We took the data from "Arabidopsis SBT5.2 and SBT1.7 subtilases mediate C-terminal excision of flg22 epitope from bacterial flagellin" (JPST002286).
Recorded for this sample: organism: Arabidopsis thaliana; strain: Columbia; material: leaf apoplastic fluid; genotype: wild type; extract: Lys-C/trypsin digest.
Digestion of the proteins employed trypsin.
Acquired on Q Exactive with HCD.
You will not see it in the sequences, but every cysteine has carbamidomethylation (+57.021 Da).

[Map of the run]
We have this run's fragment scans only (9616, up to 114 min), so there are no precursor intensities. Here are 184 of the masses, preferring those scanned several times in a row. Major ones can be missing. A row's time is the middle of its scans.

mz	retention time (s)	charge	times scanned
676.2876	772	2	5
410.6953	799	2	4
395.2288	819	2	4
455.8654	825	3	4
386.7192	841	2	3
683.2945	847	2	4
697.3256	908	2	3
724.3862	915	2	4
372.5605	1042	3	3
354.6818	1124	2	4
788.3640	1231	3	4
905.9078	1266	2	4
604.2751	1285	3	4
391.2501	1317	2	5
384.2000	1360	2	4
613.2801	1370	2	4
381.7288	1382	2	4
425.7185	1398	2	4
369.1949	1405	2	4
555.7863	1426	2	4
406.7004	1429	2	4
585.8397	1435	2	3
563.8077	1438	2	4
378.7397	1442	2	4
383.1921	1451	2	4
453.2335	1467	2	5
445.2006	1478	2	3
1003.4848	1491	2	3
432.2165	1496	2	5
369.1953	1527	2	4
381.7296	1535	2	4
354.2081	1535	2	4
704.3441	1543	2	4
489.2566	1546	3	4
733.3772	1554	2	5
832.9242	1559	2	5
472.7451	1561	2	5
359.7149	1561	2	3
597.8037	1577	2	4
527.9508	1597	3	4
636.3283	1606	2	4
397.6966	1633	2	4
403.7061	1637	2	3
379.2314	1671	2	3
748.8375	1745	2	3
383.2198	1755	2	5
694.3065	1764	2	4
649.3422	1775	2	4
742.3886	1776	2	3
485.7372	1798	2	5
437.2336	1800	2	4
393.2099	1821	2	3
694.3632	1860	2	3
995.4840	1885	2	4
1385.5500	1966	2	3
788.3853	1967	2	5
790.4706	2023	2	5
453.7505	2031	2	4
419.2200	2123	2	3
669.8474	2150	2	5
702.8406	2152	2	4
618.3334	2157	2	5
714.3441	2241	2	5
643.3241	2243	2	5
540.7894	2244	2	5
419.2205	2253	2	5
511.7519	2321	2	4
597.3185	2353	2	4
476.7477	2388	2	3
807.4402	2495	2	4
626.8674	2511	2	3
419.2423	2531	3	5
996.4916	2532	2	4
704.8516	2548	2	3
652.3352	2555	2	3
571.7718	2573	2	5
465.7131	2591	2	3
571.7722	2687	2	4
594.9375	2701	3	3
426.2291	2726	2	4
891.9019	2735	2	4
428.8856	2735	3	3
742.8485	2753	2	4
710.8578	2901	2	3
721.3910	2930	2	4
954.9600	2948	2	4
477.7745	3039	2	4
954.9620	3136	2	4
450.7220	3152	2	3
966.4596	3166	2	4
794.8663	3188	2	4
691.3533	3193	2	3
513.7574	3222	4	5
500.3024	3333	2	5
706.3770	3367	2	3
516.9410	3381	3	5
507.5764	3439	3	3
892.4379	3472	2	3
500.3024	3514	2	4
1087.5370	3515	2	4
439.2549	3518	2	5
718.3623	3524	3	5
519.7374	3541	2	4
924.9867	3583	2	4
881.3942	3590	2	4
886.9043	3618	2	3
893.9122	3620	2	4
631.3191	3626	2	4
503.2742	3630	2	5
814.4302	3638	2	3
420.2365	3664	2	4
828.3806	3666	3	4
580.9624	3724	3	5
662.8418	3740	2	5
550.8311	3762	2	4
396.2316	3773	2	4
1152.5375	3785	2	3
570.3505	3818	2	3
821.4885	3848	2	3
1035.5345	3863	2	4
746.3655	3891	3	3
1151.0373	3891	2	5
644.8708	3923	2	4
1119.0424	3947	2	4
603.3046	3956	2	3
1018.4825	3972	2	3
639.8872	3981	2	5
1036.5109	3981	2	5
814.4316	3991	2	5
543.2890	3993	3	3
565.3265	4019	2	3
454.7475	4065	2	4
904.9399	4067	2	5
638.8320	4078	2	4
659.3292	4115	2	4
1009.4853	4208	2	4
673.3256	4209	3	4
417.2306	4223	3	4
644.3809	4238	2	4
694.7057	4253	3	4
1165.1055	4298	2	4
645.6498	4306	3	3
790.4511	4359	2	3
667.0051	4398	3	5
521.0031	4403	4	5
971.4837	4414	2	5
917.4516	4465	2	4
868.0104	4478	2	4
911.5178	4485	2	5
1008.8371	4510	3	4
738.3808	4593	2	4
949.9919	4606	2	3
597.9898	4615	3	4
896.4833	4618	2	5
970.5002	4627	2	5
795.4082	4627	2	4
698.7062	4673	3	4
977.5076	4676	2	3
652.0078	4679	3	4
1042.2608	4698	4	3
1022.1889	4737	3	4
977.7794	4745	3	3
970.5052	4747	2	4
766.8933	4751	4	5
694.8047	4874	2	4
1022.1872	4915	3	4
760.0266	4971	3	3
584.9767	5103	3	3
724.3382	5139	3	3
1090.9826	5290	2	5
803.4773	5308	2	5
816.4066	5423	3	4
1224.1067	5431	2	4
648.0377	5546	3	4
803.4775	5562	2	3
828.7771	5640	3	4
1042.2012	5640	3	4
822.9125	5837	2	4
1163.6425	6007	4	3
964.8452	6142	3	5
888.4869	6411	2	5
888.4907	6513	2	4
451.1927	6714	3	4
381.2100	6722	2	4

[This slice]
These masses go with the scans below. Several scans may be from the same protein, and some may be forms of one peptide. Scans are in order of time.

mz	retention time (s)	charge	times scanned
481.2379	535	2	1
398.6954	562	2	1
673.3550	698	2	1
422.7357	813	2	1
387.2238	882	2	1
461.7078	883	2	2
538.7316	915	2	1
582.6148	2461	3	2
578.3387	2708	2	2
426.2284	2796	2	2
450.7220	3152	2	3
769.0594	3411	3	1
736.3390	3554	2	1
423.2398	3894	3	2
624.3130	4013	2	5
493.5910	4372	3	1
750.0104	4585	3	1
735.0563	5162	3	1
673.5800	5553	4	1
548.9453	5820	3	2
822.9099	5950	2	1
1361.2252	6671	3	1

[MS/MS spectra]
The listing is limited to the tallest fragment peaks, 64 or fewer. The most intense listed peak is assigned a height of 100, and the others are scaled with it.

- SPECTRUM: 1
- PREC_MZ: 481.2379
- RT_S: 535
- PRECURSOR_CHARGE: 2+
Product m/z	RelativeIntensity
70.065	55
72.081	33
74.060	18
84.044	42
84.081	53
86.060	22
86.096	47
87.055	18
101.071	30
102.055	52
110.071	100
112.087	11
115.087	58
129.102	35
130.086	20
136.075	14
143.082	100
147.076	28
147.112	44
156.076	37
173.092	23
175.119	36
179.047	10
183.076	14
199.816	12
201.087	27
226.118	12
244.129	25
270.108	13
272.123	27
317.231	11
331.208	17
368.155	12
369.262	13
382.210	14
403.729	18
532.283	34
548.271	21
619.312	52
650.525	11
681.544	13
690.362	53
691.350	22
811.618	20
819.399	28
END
Best match: AAEASSNGVR (prob. 0.99)
Protein: Alpha-galactosidase (Q9LIN8, Arabidopsis thaliana)
Annotated peaks: imm(V) at 72.081; imm(E-H2O) at 84.044; imm(N) at 87.055; imm(E) at 102.055; imm(R-NH3) at 112.087; a2 at 115.087; b2 at 143.082; y1 at 175.119; a3 at 244.129; b3 at 272.123; y3 at 331.208; y5 at 532.283; y6 at 619.312; y7 at 690.362; y8 at 819.399

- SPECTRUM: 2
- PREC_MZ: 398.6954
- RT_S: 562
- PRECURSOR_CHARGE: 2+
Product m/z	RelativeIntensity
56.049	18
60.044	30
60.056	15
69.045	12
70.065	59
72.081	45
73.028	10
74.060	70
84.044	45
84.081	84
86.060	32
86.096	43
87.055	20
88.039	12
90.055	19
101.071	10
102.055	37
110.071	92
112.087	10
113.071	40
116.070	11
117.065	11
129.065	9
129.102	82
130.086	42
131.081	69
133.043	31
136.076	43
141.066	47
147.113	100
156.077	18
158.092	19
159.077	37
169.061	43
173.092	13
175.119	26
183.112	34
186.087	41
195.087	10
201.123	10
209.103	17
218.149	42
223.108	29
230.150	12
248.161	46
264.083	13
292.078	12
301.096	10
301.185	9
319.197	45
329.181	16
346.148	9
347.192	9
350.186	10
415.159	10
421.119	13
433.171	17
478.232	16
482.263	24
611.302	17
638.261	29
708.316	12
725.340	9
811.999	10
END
Best match: ANEYATK (prob. 0.99)
Protein: Formate dehydrogenase, chloroplastic/mitochondrial (FDH1, Q9S7E4, Arabidopsis thaliana)
Annotated peaks: imm(T) at 74.060; imm(E-H2O) at 84.044; imm(K-NH3) at 84.081; imm(N) at 87.055; imm(E) at 102.055; y1-H2O at 129.102; y1-NH3 at 130.086; imm(Y) at 136.076; y1 at 147.113; a2 at 158.092; b2-NH3 at 169.061; b2 at 186.087; y2-H2O at 230.150; y2 at 248.161; y3-H2O at 301.185; y3 at 319.197; y4 at 482.263; y5 at 611.302; y6-NH3 at 708.316; y6 at 725.340

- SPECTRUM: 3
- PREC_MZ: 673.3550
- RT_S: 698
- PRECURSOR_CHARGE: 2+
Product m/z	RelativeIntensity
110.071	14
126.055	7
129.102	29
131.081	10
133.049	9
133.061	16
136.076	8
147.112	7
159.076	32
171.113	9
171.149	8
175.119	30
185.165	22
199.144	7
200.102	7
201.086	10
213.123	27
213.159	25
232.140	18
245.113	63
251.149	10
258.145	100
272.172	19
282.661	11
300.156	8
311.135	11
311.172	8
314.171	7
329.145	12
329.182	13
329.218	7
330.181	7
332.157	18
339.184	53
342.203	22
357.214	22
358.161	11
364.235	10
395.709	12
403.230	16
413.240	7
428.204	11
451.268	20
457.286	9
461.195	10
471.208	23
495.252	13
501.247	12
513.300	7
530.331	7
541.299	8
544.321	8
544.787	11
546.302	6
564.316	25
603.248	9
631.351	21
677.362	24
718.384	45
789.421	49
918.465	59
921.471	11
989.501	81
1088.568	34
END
Best match: SAVVAEASSSGKPR (prob. 0.99)
Protein: Class V chitinase (ChiC, O81862, Arabidopsis thaliana)
Annotated peaks: a2 at 131.081; b2 at 159.076; internal-AV at 171.113; internal-VV-CO at 171.149; y1 at 175.119; internal-VV at 199.144; internal-AE at 201.086; b3 at 258.145; y2 at 272.172; internal-VAE at 300.156; a4 at 329.218; b4 at 357.214; y4 at 457.286; y10++ at 495.252; y5 at 544.321; y11++ at 544.787; y6 at 631.351; y7 at 718.384; y8 at 789.421; y9 at 918.465; y10 at 989.501; y11 at 1088.568

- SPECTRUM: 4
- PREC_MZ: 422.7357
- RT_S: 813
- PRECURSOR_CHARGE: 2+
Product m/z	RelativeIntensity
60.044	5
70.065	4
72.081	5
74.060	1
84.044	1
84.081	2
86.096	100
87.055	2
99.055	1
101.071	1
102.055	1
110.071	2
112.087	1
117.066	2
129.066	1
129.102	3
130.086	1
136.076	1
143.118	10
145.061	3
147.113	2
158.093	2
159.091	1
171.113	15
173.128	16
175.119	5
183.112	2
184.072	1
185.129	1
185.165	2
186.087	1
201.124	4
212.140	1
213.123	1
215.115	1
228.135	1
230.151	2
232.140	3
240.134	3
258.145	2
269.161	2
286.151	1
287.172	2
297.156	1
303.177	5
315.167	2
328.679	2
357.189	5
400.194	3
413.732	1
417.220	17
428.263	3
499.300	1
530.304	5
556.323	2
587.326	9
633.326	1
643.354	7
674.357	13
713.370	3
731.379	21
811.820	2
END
Best match: ISNLNQR (prob. 0.80) / LGGSLQNR (prob. 0.10)
Annotated peaks, assuming the first: imm(S) at 60.044; imm(Q-NH3) at 84.044; imm(L/I) at 86.096; imm(N) at 87.055; imm(Q) at 101.071; imm(R-NH3) at 112.087; y1-NH3 at 158.093; a2 at 173.128; y1 at 175.119; b2-H2O at 183.112; b2 at 201.124; internal-NL at 228.135; y2-NH3 at 286.151; a3 at 287.172; b3-H2O at 297.156; y2 at 303.177; b3 at 315.167; y6-H2O++ at 357.189; y3-NH3 at 400.194; p-H2O++ at 413.732; y3 at 417.220; y4 at 530.304; y6-H2O at 713.370; y6 at 731.379

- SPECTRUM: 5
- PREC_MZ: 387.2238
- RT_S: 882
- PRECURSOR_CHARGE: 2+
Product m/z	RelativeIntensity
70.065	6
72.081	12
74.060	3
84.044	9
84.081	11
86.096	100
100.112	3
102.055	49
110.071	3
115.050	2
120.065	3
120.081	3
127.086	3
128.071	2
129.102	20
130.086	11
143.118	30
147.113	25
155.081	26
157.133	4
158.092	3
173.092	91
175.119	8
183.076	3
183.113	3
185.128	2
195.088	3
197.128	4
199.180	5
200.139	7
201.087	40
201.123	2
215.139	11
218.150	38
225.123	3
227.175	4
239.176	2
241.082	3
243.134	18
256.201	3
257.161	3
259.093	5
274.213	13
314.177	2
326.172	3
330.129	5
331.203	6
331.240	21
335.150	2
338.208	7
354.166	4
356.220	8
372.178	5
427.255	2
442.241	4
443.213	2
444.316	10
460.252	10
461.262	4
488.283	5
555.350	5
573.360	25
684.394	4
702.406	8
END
Best match: AEEILAK (prob. 0.99)
Protein: Cysteine synthase 1 (OASA1, P47998, Arabidopsis thaliana) (or a close relative)
Annotated peaks: imm(E-H2O) at 84.044; imm(K-NH3) at 84.081; imm(L/I) at 86.096; imm(E) at 102.055; y1-H2O at 129.102; y1-NH3 at 130.086; y1 at 147.113; internal-LA-CO at 157.133; a2 at 173.092; b2-H2O at 183.076; internal-LA at 185.128; internal-IL-CO at 199.180; y2-H2O at 200.139; b2 at 201.087; y2-NH3 at 201.123; internal-EI-CO at 215.139; y2 at 218.150; internal-EI-H2O at 225.123; internal-IL at 227.175; internal-EE-H2O at 241.082; internal-EI at 243.134; internal-EE at 259.093; b3 at 330.129; internal-EIL-H2O at 338.208; internal-EEI-H2O at 354.166; internal-EIL at 356.220; internal-EEI at 372.178; internal-EILA at 427.255; b4 at 443.213; y4 at 444.316; y5-H2O at 555.350; y5 at 573.360; y6-H2O at 684.394; y6 at 702.406

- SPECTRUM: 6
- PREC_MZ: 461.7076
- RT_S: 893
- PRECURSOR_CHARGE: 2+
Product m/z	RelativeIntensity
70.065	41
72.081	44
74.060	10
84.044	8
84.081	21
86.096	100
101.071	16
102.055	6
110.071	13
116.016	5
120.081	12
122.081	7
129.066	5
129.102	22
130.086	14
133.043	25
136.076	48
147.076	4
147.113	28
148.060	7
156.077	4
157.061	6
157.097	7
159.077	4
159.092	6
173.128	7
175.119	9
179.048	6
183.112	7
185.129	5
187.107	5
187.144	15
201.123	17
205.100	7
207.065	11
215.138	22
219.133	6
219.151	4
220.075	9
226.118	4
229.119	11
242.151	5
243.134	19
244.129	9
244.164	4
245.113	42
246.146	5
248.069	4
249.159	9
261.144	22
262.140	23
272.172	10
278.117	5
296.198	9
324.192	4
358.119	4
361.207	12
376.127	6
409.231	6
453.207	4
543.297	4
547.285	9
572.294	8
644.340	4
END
Best match: CSQWVDK (prob. 0.95)
Protein: Myrosinase 2 (TGG2, Q9C5C2, Arabidopsis thaliana)
Annotated peaks: imm(V) at 72.081; imm(Q-NH3) at 84.044; imm(K-NH3) at 84.081; imm(Q) at 101.071; y1-H2O at 129.102; y1-NH3 at 130.086; a1 at 133.043; y1 at 147.113; imm(W) at 159.092; a2 at 220.075; y2-H2O at 244.129; y2-NH3 at 245.113; b2 at 248.069; y2 at 262.140; b3-H2O at 358.119; y3 at 361.207; b3 at 376.127; y4 at 547.285

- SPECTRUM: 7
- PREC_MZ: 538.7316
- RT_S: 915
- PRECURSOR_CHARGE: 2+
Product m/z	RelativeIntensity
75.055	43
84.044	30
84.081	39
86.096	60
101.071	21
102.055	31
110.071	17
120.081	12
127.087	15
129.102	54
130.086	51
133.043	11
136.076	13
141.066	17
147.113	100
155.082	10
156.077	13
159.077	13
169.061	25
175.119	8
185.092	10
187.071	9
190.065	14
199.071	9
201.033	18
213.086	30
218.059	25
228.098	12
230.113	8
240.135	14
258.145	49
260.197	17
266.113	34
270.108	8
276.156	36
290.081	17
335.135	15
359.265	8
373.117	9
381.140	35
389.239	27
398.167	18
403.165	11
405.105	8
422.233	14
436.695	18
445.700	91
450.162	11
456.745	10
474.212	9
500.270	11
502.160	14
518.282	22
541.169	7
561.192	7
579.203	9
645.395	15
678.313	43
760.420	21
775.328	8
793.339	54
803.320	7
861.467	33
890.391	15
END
Best match: EGPDCELEK (prob. 0.99)
Protein: Formate dehydrogenase, chloroplastic/mitochondrial (FDH1, Q9S7E4, Arabidopsis thaliana)
Annotated peaks: imm(E-H2O) at 84.044; imm(K-NH3) at 84.081; imm(L/I) at 86.096; a1 at 102.055; internal-GP-CO at 127.087; y1-H2O at 129.102; y1-NH3 at 130.086; imm(C(cam)) at 133.043; y1 at 147.113; internal-GP at 155.082; a2 at 159.077; b2-H2O at 169.061; internal-PD-CO at 185.092; b2 at 187.071; internal-PD at 213.086; y2-H2O at 258.145; b3-H2O at 266.113; internal-GPD at 270.108; y2 at 276.156; internal-CE at 290.081; internal-PDC at 373.117; b4-H2O at 381.140; y3 at 389.239; internal-CEL at 403.165; internal-DCE at 405.105; y7-H2O++ at 436.695; y7++ at 445.700; y8++ at 474.212; y4-H2O at 500.270; internal-PDCE at 502.160; y4 at 518.282; b5-H2O at 541.169; y5 at 678.313; y6-H2O at 775.328; y6 at 793.339; y7 at 890.391

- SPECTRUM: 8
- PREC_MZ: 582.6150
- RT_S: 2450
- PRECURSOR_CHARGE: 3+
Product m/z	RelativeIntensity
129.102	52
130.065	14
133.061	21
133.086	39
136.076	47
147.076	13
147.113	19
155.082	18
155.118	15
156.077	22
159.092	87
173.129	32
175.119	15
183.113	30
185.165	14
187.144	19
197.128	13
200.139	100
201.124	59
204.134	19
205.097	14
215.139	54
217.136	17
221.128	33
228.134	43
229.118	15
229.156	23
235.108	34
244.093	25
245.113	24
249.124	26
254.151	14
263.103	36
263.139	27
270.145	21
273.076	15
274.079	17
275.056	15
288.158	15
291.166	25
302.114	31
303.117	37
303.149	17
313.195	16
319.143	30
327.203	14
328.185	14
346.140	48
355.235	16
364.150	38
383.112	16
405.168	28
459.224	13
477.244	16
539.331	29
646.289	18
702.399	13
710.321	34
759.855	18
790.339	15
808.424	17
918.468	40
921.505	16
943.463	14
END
Best match: NLVGASCTSHELWSGK (prob. 0.99)
Protein: Alpha-galactosidase (Q9LIN8, Arabidopsis thaliana)
Annotated peaks: y1-H2O at 129.102; y1 at 147.113; imm(W) at 159.092; a2 at 200.139; y2 at 204.134; b2 at 228.134; y3 at 291.166; b3 at 327.203; y4 at 477.244; y11++ at 646.289; y13++ at 710.321; y14++ at 759.855; y8 at 943.463

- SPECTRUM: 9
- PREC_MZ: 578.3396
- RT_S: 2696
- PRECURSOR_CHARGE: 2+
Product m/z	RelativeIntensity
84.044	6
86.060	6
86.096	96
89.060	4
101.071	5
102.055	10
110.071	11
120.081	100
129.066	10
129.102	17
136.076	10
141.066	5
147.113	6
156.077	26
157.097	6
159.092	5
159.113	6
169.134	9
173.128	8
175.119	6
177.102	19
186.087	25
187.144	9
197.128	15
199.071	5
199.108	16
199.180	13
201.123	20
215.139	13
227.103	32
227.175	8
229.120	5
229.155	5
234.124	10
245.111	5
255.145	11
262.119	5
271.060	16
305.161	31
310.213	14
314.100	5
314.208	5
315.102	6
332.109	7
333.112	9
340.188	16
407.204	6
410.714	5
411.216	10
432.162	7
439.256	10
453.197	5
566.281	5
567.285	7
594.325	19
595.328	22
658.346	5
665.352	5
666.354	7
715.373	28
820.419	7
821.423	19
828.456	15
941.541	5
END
Best match: ITIIGGSIPER (prob. 0.90)
Protein: Omega-amidase, chloroplastic (NLP3, Q8RUF8, Arabidopsis thaliana)
Annotated peaks: imm(E-H2O) at 84.044; imm(L/I) at 86.096; imm(E) at 102.055; y1 at 175.119; a2 at 187.144; b2-H2O at 197.128; b2 at 215.139; b3-H2O at 310.213; internal-IPE at 340.188; y6 at 658.346; y7 at 715.373; y8 at 828.456; y9 at 941.541

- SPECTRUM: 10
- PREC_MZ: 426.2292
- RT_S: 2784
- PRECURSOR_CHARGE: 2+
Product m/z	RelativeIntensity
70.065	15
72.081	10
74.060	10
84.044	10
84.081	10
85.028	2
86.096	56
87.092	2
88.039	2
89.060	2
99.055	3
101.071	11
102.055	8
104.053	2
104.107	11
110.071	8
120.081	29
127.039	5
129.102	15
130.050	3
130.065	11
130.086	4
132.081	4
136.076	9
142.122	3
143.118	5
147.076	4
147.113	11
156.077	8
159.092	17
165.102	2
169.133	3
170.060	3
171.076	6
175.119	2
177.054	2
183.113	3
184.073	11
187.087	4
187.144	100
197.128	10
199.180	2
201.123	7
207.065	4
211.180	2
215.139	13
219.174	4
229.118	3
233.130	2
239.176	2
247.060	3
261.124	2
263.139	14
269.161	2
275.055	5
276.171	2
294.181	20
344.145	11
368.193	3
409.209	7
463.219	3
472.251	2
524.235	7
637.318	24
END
Best match: TIIDDFK (prob. 0.99)
Protein: Myrosinase 2 (TGG2, Q9C5C2, Arabidopsis thaliana)
Annotated peaks: a1 at 74.060; imm(K-NH3) at 84.081; imm(L/I) at 86.096; imm(D) at 88.039; imm(F) at 120.081; y1-H2O at 129.102; y1-NH3 at 130.086; y1 at 147.113; a2 at 187.144; b2-H2O at 197.128; internal-ID-CO at 201.123; b2 at 215.139; internal-ID at 229.118; y2-H2O at 276.171; y2 at 294.181; internal-IDD at 344.145; y3 at 409.209; y4 at 524.235; y5 at 637.318

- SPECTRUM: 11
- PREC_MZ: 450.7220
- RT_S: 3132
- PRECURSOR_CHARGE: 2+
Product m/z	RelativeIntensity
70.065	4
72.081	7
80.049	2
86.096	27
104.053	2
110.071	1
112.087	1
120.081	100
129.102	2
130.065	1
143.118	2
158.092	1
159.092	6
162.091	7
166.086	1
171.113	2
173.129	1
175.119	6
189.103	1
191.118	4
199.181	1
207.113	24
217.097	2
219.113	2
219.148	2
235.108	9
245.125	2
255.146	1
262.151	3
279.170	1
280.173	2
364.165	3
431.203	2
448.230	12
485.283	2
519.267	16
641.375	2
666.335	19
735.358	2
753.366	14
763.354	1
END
Best match: FSFAWSR (prob. 0.99)
Protein: Myrosinase 2 (TGG2, Q9C5C2, Arabidopsis thaliana)
Annotated peaks: imm(R-NH3) at 112.087; imm(F) at 120.081; y1-NH3 at 158.092; imm(W) at 159.092; y1 at 175.119; internal-FA-CO at 191.118; a2 at 207.113; b2-H2O at 217.097; internal-FA at 219.113; b2 at 235.108; y2-NH3 at 245.125; y2 at 262.151; b3-H2O at 364.165; y3-NH3 at 431.203; y3 at 448.230; y4 at 519.267; y5 at 666.335; y6-H2O at 735.358; y6 at 753.366

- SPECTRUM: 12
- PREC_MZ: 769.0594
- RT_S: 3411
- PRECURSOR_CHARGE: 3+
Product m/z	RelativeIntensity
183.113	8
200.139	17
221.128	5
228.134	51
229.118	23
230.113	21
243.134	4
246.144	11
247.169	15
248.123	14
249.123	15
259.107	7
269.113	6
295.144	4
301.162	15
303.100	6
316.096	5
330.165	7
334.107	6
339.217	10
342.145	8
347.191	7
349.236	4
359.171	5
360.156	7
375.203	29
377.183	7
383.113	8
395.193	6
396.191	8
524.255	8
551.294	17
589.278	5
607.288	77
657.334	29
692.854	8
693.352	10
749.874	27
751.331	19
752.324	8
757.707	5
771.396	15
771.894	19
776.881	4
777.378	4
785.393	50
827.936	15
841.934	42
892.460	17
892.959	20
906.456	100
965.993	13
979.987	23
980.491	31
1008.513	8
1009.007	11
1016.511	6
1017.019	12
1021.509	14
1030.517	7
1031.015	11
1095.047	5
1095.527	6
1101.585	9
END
Best match: SGRPAIFTRDPDANALEFTQV (prob. 0.99)
Protein: At5g57040 (GLXI-LIKE, Q9LTR8, Arabidopsis thaliana)
Annotated peaks: y2-H2O at 228.134; y2-NH3 at 229.118; y2 at 246.144; b3 at 301.162; y3-NH3 at 330.165; y3 at 347.191; internal-FTQ-H2O at 359.171; internal-FTQ at 377.183; b10++ at 551.294; b12++ at 657.334; b13++ at 692.854; b13++ iso1 at 693.352; b14++ at 749.874; b15-NH3++ at 776.881; b15-NH3++ iso1 at 777.378; b15++ at 785.393; b16++ at 841.934; b17++ at 906.456; b18++ at 979.987; b18++ iso1 at 980.491; b19-H2O++ at 1021.509; b19++ at 1030.517; b19++ iso1 at 1031.015; b10 at 1101.585

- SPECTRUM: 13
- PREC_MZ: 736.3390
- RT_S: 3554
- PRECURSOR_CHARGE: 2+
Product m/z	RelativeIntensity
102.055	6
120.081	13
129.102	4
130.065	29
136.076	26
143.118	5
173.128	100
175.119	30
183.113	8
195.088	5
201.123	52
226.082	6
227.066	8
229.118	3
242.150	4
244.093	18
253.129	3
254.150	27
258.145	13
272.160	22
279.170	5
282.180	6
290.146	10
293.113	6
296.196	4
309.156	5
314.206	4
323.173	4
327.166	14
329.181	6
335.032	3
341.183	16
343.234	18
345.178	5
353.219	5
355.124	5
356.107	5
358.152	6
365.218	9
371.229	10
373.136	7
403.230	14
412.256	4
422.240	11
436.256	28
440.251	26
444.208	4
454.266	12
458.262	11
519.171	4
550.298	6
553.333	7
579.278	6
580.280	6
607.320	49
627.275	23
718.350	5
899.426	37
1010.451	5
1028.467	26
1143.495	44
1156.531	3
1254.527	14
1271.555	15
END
Best match: SLQDEYEGFLDR (prob. 0.99)
Protein: Myrosinase 2 (TGG2, Q9C5C2, Arabidopsis thaliana)
Annotated peaks: imm(E) at 102.055; imm(F) at 120.081; imm(Y) at 136.076; a2 at 173.128; y1 at 175.119; b2-H2O at 183.113; b2 at 201.123; internal-LD at 229.118; internal-LQ at 242.150; internal-QD at 244.093; y2 at 290.146; internal-EY at 293.113; b3 at 329.181; internal-QDE-H2O at 355.124; internal-QDE at 373.136; y3 at 403.230; b4 at 444.208; y4 at 550.298; y5 at 607.320; y10-H2O++ at 627.275; y6-H2O at 718.350; y7 at 899.426; y8-H2O at 1010.451; y8 at 1028.467; y9 at 1143.495; y10-NH3 at 1254.527; y10 at 1271.555

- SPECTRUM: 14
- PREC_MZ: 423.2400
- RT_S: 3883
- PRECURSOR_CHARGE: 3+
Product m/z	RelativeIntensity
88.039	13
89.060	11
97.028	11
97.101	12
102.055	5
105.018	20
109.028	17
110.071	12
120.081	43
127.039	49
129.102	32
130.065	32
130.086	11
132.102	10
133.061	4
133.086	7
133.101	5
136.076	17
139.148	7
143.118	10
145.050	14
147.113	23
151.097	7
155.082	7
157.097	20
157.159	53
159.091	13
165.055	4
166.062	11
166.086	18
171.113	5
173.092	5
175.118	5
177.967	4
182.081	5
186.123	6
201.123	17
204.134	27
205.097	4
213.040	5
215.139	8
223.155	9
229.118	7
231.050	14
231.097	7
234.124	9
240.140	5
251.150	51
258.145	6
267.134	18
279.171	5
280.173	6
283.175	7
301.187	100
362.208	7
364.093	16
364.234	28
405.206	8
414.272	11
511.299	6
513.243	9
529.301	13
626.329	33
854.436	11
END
Best match: IHLFDIDIPGK (prob. 0.99)
Protein: Omega-amidase, chloroplastic (NLP3, Q8RUF8, Arabidopsis thaliana)
Annotated peaks: imm(D) at 88.039; imm(H) at 110.071; imm(F) at 120.081; y1-H2O at 129.102; y1-NH3 at 130.086; y1 at 147.113; y3++ at 151.097; y2-H2O at 186.123; y2 at 204.134; a2 at 223.155; b2 at 251.150; y3-H2O at 283.175; y3 at 301.187; b3 at 364.234; y4 at 414.272; b4 at 511.299; internal-HLFD at 513.243; y5 at 529.301; b5 at 626.329; b7 at 854.436

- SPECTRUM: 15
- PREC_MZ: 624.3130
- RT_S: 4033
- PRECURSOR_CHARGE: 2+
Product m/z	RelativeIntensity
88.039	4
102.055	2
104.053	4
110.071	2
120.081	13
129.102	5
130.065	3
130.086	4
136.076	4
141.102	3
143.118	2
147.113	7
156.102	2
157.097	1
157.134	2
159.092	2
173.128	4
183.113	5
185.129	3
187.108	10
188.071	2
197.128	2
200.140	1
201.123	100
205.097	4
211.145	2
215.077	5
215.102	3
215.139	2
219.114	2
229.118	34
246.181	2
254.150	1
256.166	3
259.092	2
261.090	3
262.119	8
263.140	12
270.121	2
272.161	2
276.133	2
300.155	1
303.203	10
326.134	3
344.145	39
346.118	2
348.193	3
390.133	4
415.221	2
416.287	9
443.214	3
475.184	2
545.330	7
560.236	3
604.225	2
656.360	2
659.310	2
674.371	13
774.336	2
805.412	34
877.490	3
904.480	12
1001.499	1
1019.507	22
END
Best match: DLDVMEELGVK (prob. 0.99)
Protein: Myrosinase 2 (TGG2, Q9C5C2, Arabidopsis thaliana)
Annotated peaks: a1 at 88.039; imm(E) at 102.055; imm(M) at 104.053; y1-H2O at 129.102; y1-NH3 at 130.086; y1 at 147.113; internal-GV at 157.097; internal-DV-CO at 187.108; a2 at 201.123; internal-DV at 215.102; b2 at 229.118; y2 at 246.181; internal-EE at 259.092; internal-ME at 261.090; internal-ELG at 300.155; y3 at 303.203; b3-H2O at 326.134; b3 at 344.145; internal-MEE at 390.133; a4 at 415.221; y4 at 416.287; b4 at 443.214; internal-DVME at 475.184; y5 at 545.330; y6-H2O at 656.360; y6 at 674.371; y7 at 805.412; y8 at 904.480; y9-H2O at 1001.499; y9 at 1019.507

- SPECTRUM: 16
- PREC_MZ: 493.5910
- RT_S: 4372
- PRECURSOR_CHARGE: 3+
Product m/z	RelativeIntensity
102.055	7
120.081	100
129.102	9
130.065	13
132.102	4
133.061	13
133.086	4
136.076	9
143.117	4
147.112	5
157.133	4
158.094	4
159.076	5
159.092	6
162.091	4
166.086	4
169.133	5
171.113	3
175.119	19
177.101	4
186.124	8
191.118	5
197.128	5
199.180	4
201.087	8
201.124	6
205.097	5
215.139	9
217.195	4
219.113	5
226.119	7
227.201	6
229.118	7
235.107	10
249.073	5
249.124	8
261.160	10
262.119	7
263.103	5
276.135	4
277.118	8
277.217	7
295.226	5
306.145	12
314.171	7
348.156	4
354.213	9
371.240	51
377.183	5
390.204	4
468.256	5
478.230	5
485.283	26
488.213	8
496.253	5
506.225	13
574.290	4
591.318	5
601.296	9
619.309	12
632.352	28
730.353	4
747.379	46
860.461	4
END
Best match: TGFAELIDFNPVR (prob. 0.99)
Protein: Galactokinase (GAL1, Q9SEE5, Arabidopsis thaliana)
Annotated peaks: imm(E) at 102.055; imm(F) at 120.081; y1-NH3 at 158.094; b2 at 159.076; internal-PV-CO at 169.133; y1 at 175.119; internal-GF-CO at 177.101; y3++ at 186.124; internal-FA-CO at 191.118; internal-PV at 197.128; internal-AE at 201.087; internal-ID-CO at 201.124; internal-GF at 205.097; internal-FA at 219.113; internal-ID at 229.118; internal-DF-CO at 235.107; internal-FN at 262.119; internal-DF at 263.103; internal-GFA at 276.135; b3 at 306.145; internal-AEL at 314.171; internal-FAE at 348.156; y3-NH3 at 354.213; y3 at 371.240; b4 at 377.183; y4-NH3 at 468.256; a5 at 478.230; y4 at 485.283; b5-H2O at 488.213; b5 at 506.225; a6 at 591.318; b6-H2O at 601.296; b6 at 619.309; y5 at 632.352; y6-NH3 at 730.353; y6 at 747.379; y7 at 860.461

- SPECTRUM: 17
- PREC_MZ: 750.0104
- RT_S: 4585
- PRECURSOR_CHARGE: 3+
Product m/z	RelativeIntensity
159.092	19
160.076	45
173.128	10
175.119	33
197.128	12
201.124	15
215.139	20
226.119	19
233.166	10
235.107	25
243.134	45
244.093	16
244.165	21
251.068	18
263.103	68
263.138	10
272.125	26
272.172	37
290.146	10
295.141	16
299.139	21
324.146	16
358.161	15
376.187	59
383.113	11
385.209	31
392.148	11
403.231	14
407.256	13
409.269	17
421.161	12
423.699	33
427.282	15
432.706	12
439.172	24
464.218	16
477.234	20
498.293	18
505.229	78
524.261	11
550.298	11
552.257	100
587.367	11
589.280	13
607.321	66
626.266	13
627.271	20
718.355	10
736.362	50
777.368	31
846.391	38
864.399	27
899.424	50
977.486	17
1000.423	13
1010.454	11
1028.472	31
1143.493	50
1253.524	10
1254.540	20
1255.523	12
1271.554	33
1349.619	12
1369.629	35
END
Compared with scan 13, the neutral mass is about 776.35 Da heavier. Shared peaks include that scan's y2, y3, y4, y5, y7, y8, y9 and y10. Moved by the same mass: that scan's b2 to 977.486 (b8 here).
Best match: HWDLPQSLQDEYEGFLDR (prob. 0.90)
Protein: Myrosinase 2 (TGG2, Q9C5C2, Arabidopsis thaliana)
Annotated peaks: imm(W) at 159.092; internal-SL-CO at 173.128; y1 at 175.119; internal-SL at 201.124; internal-PQ at 226.119; internal-QD at 244.093; y2 at 290.146; b2 at 324.146; internal-FLD at 376.187; y3 at 403.231; b3-H2O at 421.161; b7-H2O++ at 423.699; b7++ at 432.706; b3 at 439.172; a4 at 524.261; y4 at 550.298; b4 at 552.257; y5 at 607.321; y10-H2O++ at 627.271; y6-H2O at 718.355; y6 at 736.362; b6 at 777.368; b7-H2O at 846.391; b7 at 864.399; y7 at 899.424; b8 at 977.486; y8-H2O at 1010.454; y8 at 1028.472; y9 at 1143.493; y10-NH3 at 1254.540; y10 at 1271.554; b11 at 1349.619

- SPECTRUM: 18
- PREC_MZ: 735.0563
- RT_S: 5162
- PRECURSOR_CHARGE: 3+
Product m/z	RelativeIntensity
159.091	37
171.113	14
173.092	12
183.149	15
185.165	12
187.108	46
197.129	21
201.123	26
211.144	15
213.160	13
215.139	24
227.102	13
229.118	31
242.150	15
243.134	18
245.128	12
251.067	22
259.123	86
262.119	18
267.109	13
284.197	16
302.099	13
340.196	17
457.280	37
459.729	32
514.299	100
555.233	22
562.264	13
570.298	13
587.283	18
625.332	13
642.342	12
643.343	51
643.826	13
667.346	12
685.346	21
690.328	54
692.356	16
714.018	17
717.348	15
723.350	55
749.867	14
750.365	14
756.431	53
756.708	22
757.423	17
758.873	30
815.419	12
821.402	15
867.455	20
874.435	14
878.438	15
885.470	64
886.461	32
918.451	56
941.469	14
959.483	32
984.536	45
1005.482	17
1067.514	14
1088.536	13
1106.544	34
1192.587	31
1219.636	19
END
Best match: LGIVDGSPYGFLVELEGPNVK (prob. 0.99)
Protein: Heat shock 70 kDa protein 17 (HSP70-17, F4JMJ1, Arabidopsis thaliana)
Annotated peaks: b2 at 171.113; b3 at 284.197; y4 at 457.280; y5 at 514.299; y6-H2O at 625.332; b7 at 642.342; y6 at 643.343; y7 at 756.431; y8-H2O at 867.455; y8 at 885.470; b10-H2O at 941.469; b10 at 959.483; y9 at 984.536; b11-H2O at 1088.536; b11 at 1106.544; b12 at 1219.636

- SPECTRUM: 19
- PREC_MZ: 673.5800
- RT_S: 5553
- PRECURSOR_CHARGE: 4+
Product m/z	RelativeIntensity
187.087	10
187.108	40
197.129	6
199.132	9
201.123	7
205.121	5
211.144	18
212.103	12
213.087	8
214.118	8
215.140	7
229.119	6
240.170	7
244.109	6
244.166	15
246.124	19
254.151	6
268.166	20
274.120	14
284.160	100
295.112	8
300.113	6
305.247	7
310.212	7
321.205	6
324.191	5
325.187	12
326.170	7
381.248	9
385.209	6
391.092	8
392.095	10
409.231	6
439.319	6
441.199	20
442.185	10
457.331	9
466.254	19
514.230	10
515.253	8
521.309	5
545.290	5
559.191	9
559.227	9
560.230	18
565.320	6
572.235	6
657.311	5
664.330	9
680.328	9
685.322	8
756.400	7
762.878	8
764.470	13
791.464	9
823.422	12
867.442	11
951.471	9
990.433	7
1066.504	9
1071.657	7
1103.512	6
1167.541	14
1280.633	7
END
Best match: SWPDLDMLPLGWLTDQGSNVGPHR (prob. 0.90)
Protein: Alpha-galactosidase (Q9LIN8, Arabidopsis thaliana)
Annotated peaks: y3++ at 205.121; a2 at 246.124; b2 at 274.120; y3 at 409.231; y4 at 466.254; y5 at 565.320; y8 at 823.422; y16++ at 867.442; y9 at 951.471; y10 at 1066.504; y11 at 1167.541; y12 at 1280.633

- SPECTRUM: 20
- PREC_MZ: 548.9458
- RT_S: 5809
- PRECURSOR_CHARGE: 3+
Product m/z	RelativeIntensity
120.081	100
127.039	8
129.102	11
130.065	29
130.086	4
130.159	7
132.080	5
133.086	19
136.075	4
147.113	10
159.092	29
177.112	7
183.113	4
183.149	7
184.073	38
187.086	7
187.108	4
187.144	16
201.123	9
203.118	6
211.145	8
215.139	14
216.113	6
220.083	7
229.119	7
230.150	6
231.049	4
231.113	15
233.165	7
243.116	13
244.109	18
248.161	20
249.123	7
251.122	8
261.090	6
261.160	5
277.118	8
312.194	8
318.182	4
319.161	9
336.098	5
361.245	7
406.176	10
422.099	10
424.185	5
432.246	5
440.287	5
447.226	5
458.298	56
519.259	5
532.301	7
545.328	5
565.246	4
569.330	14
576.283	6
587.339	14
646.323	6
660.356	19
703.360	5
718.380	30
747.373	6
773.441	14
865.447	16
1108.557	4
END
Best match: EFFLGWFMEPLTK (prob. 0.90)
Protein: Myrosinase 2 (TGG2, Q9C5C2, Arabidopsis thaliana) (or a close relative)
Annotated peaks: imm(F) at 120.081; y1-H2O at 129.102; y1-NH3 at 130.086; y1 at 147.113; imm(W) at 159.092; internal-PL-CO at 183.149; internal-PL at 211.145; internal-GW-CO at 216.113; y2-H2O at 230.150; internal-FL-CO at 233.165; internal-GW at 244.109; y2 at 248.161; a2 at 249.123; internal-ME at 261.090; internal-FL at 261.160; b2 at 277.118; internal-PLT at 312.194; internal-FLG at 318.182; y3 at 361.245; b3-H2O at 406.176; b3 at 424.185; y4-H2O at 440.287; y4 at 458.298; b4-H2O at 519.259; y5-H2O at 569.330; b5-H2O at 576.283; y5 at 587.339; y6 at 718.380; y7 at 865.447; y9 at 1108.557
Looks chimeric with: TILSVEDIIDLIGDK [z=3] - b2 at 215.139; y3 at 319.161; y4 at 432.246; y5 at 545.328; y6 at 660.356; y7 at 773.441

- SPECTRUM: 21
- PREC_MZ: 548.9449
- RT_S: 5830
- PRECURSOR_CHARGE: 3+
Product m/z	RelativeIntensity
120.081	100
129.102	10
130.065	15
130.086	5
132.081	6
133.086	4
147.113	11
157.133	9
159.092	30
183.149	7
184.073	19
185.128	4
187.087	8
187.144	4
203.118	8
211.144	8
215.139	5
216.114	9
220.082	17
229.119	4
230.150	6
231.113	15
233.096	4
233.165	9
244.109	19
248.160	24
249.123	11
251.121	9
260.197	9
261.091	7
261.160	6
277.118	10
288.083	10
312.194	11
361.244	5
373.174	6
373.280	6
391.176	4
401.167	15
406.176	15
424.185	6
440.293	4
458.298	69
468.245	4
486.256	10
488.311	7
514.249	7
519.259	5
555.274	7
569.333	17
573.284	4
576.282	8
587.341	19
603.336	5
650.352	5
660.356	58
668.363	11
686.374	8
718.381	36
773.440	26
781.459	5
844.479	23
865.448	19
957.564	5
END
The same precursor as scan 20 and at about the same time. The peaks in common include scan 20's b3, y1, y2, y3, y4, y5, y6 and y7.
Best match: EFFLGWFMEPLTK (prob. 0.99)
Protein: Myrosinase 2 (TGG2, Q9C5C2, Arabidopsis thaliana) (or a close relative)
Annotated peaks: imm(F) at 120.081; y1-H2O at 129.102; y1-NH3 at 130.086; y1 at 147.113; imm(W) at 159.092; internal-PL-CO at 183.149; internal-LT-CO at 187.144; internal-PL at 211.144; internal-LT at 215.139; internal-GW-CO at 216.114; y2-H2O at 230.150; internal-ME-CO at 233.096; internal-FL-CO at 233.165; internal-GW at 244.109; y2 at 248.160; a2 at 249.123; internal-ME at 261.091; internal-FL at 261.160; b2 at 277.118; internal-PLT at 312.194; y3 at 361.244; internal-GWF at 391.176; b3-H2O at 406.176; b3 at 424.185; y4 at 458.298; b4-H2O at 519.259; y5-H2O at 569.333; b5-H2O at 576.282; y5 at 587.341; y6 at 718.381; y7 at 865.448
Looks chimeric with: VGTLDSLLALGDDLLK [z=3] - y2 at 260.197; y3 at 373.280; b5 at 486.256; y4 at 488.311; b6 at 573.284; y5 at 603.336; y6 at 660.356; b7 at 686.374; y7 at 773.440; y8 at 844.479; y9 at 957.564

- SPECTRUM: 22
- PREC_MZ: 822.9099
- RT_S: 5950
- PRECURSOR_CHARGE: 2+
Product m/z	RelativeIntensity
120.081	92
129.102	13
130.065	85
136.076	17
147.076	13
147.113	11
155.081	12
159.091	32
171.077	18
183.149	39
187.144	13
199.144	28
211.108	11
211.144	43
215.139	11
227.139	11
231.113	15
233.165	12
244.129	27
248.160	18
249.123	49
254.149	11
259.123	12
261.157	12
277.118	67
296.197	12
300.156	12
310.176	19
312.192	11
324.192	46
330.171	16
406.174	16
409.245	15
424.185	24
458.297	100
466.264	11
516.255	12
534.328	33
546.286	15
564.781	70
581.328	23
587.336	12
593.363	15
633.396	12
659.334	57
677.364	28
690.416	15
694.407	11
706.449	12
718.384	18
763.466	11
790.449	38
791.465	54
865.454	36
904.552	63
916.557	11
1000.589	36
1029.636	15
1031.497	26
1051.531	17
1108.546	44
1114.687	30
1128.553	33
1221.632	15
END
Same neutral mass as scan 21, at another charge, but 2 min later. Recurring here: that scan's b2, b3, y1, y2, y4, y5, y6 and y7.
Best match: EFFLGWFMEPLTK (prob. 0.99)
Protein: Myrosinase 2 (TGG2, Q9C5C2, Arabidopsis thaliana) (or a close relative)
Annotated peaks: imm(F) at 120.081; y1-H2O at 129.102; y1 at 147.113; imm(W) at 159.091; y2 at 248.160; a2 at 249.123; b2 at 277.118; internal-PLT at 312.192; b3-H2O at 406.174; b3 at 424.185; y4 at 458.297; y5 at 587.336; y6 at 718.384; y7 at 865.454; y8 at 1051.531; y9 at 1108.546; y10 at 1221.632

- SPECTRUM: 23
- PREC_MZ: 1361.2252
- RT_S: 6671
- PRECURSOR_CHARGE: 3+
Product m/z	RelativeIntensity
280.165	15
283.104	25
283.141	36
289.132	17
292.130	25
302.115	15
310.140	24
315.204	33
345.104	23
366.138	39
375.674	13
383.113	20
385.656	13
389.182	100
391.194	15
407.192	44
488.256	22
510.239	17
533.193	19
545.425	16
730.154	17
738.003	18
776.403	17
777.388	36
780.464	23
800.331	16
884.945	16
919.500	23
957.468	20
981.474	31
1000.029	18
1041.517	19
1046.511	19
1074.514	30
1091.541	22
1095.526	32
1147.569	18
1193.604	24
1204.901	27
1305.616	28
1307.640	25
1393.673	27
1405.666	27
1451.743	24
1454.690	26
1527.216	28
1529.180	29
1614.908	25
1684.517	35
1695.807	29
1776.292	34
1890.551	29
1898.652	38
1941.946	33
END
Best match: no reliable match

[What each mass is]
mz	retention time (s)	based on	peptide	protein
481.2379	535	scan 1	AAEASSNGVR	Alpha-galactosidase (Q9LIN8)
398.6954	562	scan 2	ANEYATK	FDH1
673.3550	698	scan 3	SAVVAEASSSGKPR	ChiC
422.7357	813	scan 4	ISNLNQR (uncertain)	-
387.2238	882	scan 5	AEEILAK	OASA1 (or a close relative)
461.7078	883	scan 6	CSQWVDK	TGG2
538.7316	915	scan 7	EGPDCELEK	FDH1
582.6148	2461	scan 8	NLVGASCTSHELWSGK	Alpha-galactosidase (Q9LIN8)
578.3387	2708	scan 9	ITIIGGSIPER	NLP3
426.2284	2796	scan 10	TIIDDFK	TGG2
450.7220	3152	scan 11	FSFAWSR	TGG2
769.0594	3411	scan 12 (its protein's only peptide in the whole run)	SGRPAIFTRDPDANALEFTQV	GLXI-LIKE (rests on one peptide)
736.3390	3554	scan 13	SLQDEYEGFLDR	TGG2
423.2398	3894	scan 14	IHLFDIDIPGK	NLP3
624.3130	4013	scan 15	DLDVMEELGVK	TGG2
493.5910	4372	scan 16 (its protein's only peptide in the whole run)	TGFAELIDFNPVR	GAL1 (rests on one peptide)
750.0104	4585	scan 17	HWDLPQSLQDEYEGFLDR	TGG2
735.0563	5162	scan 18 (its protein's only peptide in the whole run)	LGIVDGSPYGFLVELEGPNVK	HSP70-17 (rests on one peptide)
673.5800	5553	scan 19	SWPDLDMLPLGWLTDQGSNVGPHR	Alpha-galactosidase (Q9LIN8)
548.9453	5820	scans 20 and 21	EFFLGWFMEPLTK	TGG2 (or a close relative)
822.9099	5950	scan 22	EFFLGWFMEPLTK	TGG2 (or a close relative)
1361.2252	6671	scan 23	unknown	-

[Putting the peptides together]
- Scans 1, 8 and 19: 3 peptides of Alpha-galactosidase (Q9LIN8, Arabidopsis thaliana). These scans cover residues 315-338, 583-592 and 633-648 of its 676 residues.
- Scans 2 and 7: 2 peptides of Formate dehydrogenase, chloroplastic/mitochondrial (FDH1, Q9S7E4, Arabidopsis thaliana). These scans cover residues 45-51 and 83-91 of its 384 residues.
- Scans 6, 10, 11, 13, 15, 17, 20, 21 and 22: 7 peptides of Myrosinase 2 (TGG2, Q9C5C2, Arabidopsis thaliana). These scans cover residues 112-122, 126-132, 171-195, 236-242 and 309-321 of its 547 residues. 1 of the peptides could also come from a close relative.
- Scans 9 and 14: 2 peptides of Omega-amidase, chloroplastic (NLP3, Q8RUF8, Arabidopsis thaliana). These scans cover residues 167-177 and 202-212 of its 369 residues.